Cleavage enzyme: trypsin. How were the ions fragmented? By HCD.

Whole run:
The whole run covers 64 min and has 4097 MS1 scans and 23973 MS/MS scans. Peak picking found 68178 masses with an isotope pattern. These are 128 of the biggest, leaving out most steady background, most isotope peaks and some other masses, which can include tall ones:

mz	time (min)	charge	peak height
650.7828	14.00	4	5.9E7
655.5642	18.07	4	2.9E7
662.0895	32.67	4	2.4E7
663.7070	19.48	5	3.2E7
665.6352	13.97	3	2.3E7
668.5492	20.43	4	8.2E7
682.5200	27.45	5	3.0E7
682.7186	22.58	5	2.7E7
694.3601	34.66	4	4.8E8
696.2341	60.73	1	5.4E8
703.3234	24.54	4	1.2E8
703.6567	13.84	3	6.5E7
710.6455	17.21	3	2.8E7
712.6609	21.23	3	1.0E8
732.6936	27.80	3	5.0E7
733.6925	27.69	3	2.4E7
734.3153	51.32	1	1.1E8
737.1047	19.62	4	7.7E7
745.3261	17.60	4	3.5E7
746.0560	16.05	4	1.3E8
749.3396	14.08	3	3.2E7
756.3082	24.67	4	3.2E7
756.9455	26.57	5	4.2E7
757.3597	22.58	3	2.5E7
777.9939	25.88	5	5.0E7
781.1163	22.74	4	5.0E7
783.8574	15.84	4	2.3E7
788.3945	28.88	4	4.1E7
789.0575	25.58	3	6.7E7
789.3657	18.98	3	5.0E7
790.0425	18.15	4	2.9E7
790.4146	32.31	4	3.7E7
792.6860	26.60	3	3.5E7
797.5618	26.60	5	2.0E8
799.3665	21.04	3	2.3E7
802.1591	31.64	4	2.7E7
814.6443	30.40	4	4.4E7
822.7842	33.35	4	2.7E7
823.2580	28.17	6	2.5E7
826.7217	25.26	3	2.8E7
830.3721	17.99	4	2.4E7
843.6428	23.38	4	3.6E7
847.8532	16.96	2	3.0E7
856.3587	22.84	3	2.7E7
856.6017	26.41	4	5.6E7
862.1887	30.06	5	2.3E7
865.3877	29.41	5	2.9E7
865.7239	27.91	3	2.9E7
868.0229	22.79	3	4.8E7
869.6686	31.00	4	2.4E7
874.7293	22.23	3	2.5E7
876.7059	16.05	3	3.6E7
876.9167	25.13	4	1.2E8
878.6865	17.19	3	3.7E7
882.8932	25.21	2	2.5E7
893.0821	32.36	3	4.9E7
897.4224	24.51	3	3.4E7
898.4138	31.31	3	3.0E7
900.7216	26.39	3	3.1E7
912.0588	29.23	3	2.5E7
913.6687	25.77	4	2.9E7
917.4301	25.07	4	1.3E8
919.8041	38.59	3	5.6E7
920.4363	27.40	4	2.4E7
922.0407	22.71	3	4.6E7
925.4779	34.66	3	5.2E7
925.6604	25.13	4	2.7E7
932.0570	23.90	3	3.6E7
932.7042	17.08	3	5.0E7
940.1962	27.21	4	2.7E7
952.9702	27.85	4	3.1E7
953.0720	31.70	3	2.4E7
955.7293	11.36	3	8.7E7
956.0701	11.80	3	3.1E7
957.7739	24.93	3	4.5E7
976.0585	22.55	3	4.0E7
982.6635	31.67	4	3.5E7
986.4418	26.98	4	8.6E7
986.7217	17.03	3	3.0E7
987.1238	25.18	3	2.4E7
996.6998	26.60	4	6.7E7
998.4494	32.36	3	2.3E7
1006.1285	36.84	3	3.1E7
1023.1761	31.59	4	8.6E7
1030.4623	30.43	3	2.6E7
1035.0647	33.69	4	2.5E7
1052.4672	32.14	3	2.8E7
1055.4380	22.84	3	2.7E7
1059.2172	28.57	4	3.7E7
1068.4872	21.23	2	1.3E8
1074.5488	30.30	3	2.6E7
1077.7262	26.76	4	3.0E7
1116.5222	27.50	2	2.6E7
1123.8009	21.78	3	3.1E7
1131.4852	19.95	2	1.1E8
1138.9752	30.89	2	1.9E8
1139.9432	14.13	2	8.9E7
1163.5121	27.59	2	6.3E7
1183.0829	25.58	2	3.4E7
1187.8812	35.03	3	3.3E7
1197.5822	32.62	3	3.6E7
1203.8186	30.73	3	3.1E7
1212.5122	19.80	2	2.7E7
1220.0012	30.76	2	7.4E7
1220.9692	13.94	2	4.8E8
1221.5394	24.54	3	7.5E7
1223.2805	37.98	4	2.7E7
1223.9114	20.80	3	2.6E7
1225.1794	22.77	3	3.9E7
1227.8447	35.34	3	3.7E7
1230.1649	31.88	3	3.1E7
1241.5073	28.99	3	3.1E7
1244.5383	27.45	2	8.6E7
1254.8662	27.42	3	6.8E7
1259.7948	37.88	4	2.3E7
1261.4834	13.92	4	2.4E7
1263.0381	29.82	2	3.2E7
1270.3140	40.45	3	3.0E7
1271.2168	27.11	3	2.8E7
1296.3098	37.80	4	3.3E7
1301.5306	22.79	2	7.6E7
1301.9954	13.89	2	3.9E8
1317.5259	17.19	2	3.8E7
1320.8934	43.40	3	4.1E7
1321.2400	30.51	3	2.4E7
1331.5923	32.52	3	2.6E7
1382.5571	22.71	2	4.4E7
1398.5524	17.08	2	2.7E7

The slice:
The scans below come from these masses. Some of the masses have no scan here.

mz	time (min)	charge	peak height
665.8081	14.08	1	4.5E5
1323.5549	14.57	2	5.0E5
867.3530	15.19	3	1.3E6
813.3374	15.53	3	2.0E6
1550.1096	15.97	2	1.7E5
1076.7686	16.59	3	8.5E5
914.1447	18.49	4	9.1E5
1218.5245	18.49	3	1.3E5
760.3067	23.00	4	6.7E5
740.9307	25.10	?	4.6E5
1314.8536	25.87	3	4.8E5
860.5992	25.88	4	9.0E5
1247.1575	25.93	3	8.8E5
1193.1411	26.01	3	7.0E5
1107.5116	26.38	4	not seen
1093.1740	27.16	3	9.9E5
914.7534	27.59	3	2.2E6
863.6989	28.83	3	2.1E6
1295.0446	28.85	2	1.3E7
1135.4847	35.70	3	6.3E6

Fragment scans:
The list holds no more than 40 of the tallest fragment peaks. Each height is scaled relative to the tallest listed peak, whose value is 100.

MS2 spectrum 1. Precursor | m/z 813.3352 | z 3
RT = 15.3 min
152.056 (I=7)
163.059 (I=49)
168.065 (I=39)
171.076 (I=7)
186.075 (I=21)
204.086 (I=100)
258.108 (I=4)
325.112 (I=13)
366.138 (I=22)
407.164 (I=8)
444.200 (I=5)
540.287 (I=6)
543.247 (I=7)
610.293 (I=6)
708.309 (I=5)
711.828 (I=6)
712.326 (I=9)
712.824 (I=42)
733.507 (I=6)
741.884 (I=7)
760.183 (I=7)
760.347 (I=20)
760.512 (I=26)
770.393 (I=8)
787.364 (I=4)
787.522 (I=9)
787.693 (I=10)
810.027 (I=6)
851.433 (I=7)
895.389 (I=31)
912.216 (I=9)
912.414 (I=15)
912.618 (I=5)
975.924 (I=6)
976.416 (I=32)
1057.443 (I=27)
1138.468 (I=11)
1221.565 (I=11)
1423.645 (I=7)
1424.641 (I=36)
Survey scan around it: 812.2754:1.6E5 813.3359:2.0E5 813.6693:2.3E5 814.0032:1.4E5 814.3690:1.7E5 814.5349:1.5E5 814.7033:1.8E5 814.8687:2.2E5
Peak assignments:
444.200,y3
708.309,y5
760.347,b7-H2O
1057.443,b9-H2O
168.065,HexNAc-2H2O oxonium
186.075,HexNAc-H2O oxonium
204.086,HexNAc oxonium
366.138,HexHexNAc oxonium
543.247,Y2³⁺
712.824,Y1²⁺
895.389,Y3²⁺
976.416,Y4²⁺
1221.565,Y0
1424.641,Y1
Peptide matches:
1. ASQNITYHC[+57.0215]K with an N-glycan of about 1216 Da, composition not settled | 0.90

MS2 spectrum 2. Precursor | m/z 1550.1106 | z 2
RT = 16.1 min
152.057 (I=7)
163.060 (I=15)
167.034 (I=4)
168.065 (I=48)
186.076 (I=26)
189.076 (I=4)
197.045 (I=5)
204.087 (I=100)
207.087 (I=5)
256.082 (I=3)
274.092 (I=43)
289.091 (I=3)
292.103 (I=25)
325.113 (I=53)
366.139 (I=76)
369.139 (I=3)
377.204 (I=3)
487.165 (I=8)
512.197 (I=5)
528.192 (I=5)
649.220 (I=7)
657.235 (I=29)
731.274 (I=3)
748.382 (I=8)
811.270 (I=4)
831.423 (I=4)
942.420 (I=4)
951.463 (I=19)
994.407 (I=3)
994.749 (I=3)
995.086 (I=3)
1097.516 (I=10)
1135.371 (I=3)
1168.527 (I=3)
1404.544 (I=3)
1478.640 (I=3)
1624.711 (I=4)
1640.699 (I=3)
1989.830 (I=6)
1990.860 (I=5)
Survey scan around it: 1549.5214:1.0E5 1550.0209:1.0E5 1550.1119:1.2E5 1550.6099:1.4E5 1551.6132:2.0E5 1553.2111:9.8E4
Peak assignments: none made
Peptide matches: none found

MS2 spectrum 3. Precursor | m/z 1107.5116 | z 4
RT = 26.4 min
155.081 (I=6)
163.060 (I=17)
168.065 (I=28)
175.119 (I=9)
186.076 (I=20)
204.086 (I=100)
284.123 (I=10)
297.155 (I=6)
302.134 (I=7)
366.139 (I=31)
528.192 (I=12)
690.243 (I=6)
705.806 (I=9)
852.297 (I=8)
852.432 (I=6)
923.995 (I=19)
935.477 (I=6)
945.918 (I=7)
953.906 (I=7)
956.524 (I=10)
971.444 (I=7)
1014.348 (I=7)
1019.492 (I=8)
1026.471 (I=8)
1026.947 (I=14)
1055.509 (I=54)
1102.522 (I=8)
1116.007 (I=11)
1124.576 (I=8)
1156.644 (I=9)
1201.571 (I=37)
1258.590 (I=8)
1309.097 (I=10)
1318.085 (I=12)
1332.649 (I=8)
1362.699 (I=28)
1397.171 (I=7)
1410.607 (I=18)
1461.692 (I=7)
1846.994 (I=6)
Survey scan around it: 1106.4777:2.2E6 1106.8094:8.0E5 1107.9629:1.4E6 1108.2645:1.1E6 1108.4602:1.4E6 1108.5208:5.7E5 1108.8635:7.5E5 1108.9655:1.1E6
Peak assignments:
175.119,y1
1258.590,y9
1019.492,y16²⁺
1124.576,b9
1026.471,b17²⁺
1309.097,b22-NH3²⁺
Peptide matches:
1. QSQELRVWPGYDYVGWSNHSFPSGYVEM[+15.9949]EFEFDRLR | 0.60
2. something else | 0.40
Likely interfering peptide: ATEVEEC[+57.0215]QQSENAPAAGSGHLTVGQQQQVLR (3+, m/z 1108.20): b3 302.134, y8 956.524, y10 1156.644, y18 1846.994

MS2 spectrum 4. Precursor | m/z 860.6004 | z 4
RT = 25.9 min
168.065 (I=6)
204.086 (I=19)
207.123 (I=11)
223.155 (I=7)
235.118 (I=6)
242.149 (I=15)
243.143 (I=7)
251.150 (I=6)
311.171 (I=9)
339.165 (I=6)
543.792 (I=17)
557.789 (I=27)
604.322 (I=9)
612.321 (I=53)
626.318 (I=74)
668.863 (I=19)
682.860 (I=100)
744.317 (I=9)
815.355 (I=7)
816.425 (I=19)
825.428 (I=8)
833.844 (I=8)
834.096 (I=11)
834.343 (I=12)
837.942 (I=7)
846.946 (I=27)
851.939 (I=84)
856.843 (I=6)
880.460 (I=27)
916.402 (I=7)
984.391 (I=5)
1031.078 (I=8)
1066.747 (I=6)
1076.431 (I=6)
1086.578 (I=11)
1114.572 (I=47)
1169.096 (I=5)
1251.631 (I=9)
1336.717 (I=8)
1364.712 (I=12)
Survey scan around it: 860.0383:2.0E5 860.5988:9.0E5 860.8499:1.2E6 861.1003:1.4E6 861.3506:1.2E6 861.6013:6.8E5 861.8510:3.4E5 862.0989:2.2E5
Peak assignments:
744.317,y6
1066.747,y27³⁺
242.149,b2
Peptide matches:
1. IQC[+57.0215]AAGYEQSEHNVC[+57.0215]QDIDEC[+57.0215]TSGTHNC[+57.0215]R | 0.60
2. something else | 0.40

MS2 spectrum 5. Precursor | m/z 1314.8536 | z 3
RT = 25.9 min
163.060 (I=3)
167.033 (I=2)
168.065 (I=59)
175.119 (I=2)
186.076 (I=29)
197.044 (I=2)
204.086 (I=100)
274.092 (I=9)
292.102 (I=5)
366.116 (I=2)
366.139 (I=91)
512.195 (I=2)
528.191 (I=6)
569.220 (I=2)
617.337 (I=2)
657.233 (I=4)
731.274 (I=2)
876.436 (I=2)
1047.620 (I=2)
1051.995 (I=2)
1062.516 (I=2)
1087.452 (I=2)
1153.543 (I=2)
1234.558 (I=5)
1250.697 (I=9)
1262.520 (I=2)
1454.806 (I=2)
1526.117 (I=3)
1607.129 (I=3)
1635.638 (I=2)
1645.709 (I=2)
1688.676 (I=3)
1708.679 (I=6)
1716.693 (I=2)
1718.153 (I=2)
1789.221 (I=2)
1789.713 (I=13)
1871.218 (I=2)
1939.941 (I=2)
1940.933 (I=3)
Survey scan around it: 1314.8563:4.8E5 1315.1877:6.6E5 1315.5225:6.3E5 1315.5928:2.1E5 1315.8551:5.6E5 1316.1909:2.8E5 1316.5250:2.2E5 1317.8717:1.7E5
Peak assignments: none made
Peptide matches: unidentified

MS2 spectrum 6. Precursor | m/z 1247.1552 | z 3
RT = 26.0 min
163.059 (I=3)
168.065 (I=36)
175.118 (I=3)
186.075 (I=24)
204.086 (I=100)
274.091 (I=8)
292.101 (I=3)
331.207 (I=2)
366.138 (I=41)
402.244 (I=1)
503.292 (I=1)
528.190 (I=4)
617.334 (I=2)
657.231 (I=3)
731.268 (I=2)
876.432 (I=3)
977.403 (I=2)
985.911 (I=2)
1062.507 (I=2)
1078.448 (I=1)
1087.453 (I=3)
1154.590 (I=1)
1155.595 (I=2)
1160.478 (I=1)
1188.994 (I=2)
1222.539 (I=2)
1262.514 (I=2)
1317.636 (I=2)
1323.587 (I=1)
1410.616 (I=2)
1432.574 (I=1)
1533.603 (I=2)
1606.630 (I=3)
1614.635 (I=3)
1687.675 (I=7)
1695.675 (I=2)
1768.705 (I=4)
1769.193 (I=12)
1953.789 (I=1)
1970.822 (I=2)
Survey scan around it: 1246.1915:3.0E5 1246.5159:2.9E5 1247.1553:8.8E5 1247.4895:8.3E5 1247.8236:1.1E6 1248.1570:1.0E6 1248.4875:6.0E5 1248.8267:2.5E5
Peak assignments: none made
Peptide matches: unknown

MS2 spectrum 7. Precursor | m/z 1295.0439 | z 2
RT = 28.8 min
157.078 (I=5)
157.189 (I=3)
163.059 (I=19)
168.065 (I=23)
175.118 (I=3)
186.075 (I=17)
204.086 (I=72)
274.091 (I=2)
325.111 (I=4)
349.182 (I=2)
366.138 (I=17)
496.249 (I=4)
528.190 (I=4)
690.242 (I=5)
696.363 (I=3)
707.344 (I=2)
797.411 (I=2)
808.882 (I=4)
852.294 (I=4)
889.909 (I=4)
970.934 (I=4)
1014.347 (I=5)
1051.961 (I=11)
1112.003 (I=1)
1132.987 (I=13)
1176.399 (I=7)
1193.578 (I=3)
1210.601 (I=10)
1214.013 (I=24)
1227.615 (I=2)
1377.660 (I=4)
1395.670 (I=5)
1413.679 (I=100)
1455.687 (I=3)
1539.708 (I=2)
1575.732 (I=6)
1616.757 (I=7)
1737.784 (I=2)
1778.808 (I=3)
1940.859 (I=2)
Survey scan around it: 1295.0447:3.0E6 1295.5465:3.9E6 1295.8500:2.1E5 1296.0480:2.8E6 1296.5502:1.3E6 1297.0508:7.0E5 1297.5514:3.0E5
Peak assignments:
175.118,y1
349.182,y3
496.249,y4
797.411,y7
168.065,HexNAc-2H2O oxonium
186.075,HexNAc-H2O oxonium
204.086,HexNAc oxonium
366.138,HexHexNAc oxonium
528.190,Hex2HexNAc oxonium
707.344,Y1²⁺
808.882,Y2²⁺
889.909,Y3²⁺
970.934,Y4²⁺
1051.961,Y5²⁺
1210.601,Y0
1413.679,Y1
1616.757,Y2
1778.808,Y3
1940.859,Y4
Peptide matches:
1. GELN[+1378.4757]STLFSSR | 0.90

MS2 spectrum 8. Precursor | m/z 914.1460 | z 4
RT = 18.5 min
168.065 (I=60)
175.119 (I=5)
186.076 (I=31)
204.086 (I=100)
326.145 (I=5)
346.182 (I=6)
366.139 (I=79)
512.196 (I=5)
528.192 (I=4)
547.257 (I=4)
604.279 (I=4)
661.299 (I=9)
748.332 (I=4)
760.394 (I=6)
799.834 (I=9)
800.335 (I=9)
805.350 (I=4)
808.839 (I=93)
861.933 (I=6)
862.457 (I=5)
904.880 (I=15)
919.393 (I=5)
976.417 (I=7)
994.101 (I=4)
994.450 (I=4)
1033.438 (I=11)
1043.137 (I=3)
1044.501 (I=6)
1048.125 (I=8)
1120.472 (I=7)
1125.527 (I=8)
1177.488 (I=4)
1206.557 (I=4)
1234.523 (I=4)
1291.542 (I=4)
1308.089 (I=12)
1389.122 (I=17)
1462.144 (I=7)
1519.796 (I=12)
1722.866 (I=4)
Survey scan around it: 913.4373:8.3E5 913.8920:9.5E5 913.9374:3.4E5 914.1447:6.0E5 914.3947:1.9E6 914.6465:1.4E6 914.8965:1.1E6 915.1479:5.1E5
Peak assignments:
175.119,y1
547.257,y5
604.279,y6
661.299,y7
748.332,y8
805.350,y9
168.065,HexNAc-2H2O oxonium
186.076,HexNAc-H2O oxonium
204.086,HexNAc oxonium
366.139,HexHexNAc oxonium
512.196,HexHexNAcFuc oxonium
528.192,Hex2HexNAc oxonium
1206.557,Y1+Fuc²⁺
1308.089,Y2+Fuc²⁺
Peptide matches:
1. RLWDSSQKEAGGSGGNNGSR with an N-glycan of about 1591 Da, composition not settled | 0.90

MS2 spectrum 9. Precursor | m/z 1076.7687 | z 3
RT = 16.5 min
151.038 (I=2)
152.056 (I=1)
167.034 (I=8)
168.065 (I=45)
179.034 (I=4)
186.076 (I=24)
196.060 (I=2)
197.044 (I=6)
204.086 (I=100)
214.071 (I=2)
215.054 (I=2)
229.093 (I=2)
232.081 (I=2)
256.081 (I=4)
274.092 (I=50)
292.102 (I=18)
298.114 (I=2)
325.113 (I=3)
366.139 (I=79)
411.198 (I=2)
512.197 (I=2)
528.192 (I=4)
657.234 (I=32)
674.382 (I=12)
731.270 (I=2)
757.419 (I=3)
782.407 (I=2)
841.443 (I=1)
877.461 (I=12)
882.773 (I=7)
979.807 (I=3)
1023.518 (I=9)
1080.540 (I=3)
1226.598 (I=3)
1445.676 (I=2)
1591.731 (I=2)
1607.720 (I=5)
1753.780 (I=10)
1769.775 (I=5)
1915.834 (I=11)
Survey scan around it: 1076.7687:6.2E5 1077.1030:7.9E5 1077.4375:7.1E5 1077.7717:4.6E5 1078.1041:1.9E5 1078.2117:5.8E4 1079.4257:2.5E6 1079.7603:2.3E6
Peak assignments: none made
Peptide matches: unidentified

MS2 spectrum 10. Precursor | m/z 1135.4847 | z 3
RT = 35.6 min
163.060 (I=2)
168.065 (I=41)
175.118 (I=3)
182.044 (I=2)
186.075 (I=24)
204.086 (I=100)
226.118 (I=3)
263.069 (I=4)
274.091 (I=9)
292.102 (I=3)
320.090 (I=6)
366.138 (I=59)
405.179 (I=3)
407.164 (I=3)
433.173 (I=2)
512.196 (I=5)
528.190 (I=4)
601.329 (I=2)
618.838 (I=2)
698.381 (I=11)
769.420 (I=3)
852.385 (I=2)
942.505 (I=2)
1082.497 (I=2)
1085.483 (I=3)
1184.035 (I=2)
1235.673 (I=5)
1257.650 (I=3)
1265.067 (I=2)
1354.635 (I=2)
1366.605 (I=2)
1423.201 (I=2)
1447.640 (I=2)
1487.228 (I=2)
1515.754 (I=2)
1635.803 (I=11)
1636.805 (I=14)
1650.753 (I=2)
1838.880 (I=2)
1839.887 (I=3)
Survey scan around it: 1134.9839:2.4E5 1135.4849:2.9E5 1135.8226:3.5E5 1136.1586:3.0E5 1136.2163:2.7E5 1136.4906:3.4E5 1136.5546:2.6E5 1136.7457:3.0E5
Peak assignments: none made
Peptide matches: none found

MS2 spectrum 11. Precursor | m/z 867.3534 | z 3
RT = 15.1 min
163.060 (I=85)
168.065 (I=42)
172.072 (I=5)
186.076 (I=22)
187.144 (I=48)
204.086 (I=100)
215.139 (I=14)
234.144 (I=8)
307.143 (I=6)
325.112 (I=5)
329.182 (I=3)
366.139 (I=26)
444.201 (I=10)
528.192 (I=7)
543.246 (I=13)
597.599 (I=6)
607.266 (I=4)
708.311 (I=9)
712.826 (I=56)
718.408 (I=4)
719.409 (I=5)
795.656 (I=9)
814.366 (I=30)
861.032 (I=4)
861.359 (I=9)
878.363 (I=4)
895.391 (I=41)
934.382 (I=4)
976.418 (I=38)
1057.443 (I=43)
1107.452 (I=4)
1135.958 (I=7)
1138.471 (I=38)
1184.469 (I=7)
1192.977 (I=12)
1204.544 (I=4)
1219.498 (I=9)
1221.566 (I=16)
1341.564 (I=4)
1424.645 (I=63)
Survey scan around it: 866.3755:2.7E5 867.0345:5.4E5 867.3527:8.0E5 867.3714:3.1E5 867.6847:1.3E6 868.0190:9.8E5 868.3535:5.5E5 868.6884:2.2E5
Peak assignments:
307.143,y2
444.201,y3
607.266,y4
708.311,y5
1057.443,b9-H2O
168.065,HexNAc-2H2O oxonium
186.076,HexNAc-H2O oxonium
204.086,HexNAc oxonium
366.139,HexHexNAc oxonium
528.192,Hex2HexNAc oxonium
543.246,Y2³⁺
712.826,Y1²⁺
814.366,Y2²⁺
895.391,Y3²⁺
976.418,Y4²⁺
1221.566,Y0
1424.645,Y1
187.144,internal-IT-CO
215.139,internal-IT
329.182,internal-NIT
Peptide matches:
1. ASQN[+1378.4757]ITYHC[+57.0215]K | 0.90

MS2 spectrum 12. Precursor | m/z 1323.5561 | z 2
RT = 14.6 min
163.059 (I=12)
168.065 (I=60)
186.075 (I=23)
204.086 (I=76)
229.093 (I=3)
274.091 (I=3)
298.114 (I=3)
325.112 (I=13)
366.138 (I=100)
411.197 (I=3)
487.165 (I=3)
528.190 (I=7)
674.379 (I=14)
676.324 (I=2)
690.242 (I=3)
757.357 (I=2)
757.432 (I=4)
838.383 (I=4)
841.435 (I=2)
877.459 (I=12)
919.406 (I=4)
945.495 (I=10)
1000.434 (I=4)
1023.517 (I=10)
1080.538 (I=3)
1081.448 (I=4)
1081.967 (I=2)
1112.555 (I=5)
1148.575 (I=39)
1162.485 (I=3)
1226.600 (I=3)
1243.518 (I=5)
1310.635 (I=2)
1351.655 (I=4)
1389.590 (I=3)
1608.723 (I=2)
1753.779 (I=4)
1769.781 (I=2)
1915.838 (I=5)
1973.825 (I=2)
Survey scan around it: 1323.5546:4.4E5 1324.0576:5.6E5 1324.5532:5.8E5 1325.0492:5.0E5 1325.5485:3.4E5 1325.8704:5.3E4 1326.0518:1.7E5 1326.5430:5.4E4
Peak assignments: none made
Peptide matches: no reliable match

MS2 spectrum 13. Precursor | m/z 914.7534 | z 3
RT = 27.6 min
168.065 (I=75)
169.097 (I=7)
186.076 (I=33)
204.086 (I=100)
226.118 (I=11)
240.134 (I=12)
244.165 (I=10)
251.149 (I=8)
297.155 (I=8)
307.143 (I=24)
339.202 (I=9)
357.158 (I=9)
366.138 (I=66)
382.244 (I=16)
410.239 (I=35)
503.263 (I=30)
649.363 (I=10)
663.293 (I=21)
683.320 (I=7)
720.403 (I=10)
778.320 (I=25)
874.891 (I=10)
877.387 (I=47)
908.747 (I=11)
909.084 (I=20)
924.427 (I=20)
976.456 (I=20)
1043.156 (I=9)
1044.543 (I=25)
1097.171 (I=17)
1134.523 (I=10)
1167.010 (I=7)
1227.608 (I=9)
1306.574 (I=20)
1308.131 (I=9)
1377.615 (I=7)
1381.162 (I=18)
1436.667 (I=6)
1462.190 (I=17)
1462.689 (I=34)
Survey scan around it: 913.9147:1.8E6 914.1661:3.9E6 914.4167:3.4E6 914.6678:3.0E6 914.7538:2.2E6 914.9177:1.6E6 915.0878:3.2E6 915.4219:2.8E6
Peak assignments:
976.456,y8
1306.574,y11
1377.615,y12
908.747,parent-H2O³⁺
909.084,parent-NH3³⁺
Peptide matches:
1. FDGRLGFPGGFVDAQDSC[+57.0215]LEDGLNR | 0.60
2. something else | 0.40

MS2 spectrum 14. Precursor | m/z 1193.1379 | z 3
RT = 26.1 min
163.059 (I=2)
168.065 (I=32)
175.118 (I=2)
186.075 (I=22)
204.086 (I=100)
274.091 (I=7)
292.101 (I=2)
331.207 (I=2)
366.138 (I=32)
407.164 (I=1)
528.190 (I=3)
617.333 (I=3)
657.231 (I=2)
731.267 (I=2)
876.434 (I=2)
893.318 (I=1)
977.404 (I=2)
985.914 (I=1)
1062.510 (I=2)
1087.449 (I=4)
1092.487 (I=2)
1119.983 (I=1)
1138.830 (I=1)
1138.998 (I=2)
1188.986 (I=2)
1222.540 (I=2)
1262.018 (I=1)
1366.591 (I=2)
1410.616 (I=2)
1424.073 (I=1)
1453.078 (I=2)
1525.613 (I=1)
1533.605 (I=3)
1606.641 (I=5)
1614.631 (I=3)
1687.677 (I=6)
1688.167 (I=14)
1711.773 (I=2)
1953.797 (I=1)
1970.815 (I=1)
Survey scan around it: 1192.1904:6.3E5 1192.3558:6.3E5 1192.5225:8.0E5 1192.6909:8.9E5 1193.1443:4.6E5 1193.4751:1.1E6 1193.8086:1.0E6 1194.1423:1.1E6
Peak assignments:
175.118,y1
331.207,y3
617.333,y6
876.434,y8
1062.510,y9
1222.540,y10
893.318,b8
168.065,HexNAc-2H2O oxonium
186.075,HexNAc-H2O oxonium
204.086,HexNAc oxonium
366.138,HexHexNAc oxonium
528.190,Hex2HexNAc oxonium
1262.018,Y3²⁺
1424.073,Y5²⁺
Peptide matches:
1. QC[+57.0215]NGTATC[+57.0215]WC[+57.0215]VNTAGVR plus an N-glycan near 1623 Da; its composition is open | 0.90

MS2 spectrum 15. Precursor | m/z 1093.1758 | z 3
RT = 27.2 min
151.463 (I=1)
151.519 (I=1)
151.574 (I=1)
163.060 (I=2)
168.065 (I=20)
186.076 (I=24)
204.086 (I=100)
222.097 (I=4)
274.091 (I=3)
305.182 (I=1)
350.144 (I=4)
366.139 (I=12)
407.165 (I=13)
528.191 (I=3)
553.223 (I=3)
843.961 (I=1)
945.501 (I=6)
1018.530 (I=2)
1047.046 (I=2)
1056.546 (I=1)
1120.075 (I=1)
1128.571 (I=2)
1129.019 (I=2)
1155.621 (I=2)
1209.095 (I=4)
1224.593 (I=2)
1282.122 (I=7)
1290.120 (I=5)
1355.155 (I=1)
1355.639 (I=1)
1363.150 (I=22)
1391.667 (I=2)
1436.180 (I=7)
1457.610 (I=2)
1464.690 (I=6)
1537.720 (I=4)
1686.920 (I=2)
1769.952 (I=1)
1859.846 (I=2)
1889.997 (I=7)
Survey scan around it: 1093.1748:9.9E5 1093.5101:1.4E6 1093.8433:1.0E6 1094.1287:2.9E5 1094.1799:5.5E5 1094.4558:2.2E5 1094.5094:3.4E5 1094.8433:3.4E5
Peak assignments:
1436.180,y29²⁺
1464.690,y30²⁺
350.144,b3
407.165,b4
204.086,b4²⁺
Peptide matches:
1. HDPGAPAC[+57.0215]PSRGC[+57.0215]AAAALWATTYGTAGLPPEPG | 0.50
2. something else | 0.50

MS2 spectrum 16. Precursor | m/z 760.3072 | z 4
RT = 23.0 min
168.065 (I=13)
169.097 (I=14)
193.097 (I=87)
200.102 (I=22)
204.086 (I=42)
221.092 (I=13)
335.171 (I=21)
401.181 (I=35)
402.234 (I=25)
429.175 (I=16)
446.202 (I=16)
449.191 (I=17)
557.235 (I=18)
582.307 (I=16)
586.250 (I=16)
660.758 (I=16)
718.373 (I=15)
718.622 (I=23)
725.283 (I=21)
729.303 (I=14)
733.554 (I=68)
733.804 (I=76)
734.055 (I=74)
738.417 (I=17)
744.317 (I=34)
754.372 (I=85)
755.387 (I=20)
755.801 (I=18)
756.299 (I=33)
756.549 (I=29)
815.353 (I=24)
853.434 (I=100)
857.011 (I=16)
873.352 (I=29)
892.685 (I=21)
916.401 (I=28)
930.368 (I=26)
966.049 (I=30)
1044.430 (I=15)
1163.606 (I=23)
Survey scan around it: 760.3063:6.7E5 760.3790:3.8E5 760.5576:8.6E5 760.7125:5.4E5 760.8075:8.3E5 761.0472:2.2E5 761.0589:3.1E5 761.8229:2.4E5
Peak assignments:
449.191,y3
586.250,y4
744.317,y6
892.685,y22³⁺
966.049,y24³⁺
200.102,b3
755.801,parent-H2O⁴⁺
Peptide matches:
1. AAGYEQSEHNVC[+57.0215]QDIDEC[+57.0215]TSGTHNC[+57.0215]R | 0.90

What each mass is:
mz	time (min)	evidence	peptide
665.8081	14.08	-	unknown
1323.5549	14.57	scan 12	unknown
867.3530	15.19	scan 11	ASQN[+1378.4757]ITYHC[+57.0215]K
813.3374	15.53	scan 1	ASQNITYHC[+57.0215]K with an N-glycan of about 1216 Da, composition not settled
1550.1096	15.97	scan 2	unknown
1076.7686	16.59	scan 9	unknown
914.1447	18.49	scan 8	RLWDSSQKEAGGSGGNNGSR, glycosylated (about 1591 Da of glycan, composition uncertain)
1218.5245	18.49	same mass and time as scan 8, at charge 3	RLWDSSQKEAGGSGGNNGSR with an N-glycan of about 1591 Da, composition not settled
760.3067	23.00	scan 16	AAGYEQSEHNVC[+57.0215]QDIDEC[+57.0215]TSGTHNC[+57.0215]R
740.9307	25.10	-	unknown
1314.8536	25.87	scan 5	unknown
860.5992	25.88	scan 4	IQC[+57.0215]AAGYEQSEHNVC[+57.0215]QDIDEC[+57.0215]TSGTHNC[+57.0215]R (uncertain)
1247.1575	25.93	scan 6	unknown
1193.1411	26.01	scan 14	QC[+57.0215]NGTATC[+57.0215]WC[+57.0215]VNTAGVR with an N-glycan of about 1623 Da, composition not settled
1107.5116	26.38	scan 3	QSQELRVWPGYDYVGWSNHSFPSGYVEM[+15.9949]EFEFDRLR (uncertain)
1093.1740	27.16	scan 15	HDPGAPAC[+57.0215]PSRGC[+57.0215]AAAALWATTYGTAGLPPEPG (only a guess)
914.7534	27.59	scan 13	FDGRLGFPGGFVDAQDSC[+57.0215]LEDGLNR (uncertain)
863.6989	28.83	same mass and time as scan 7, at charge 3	GELN[+1378.4757]STLFSSR
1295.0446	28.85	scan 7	GELN[+1378.4757]STLFSSR
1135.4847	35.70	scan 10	unknown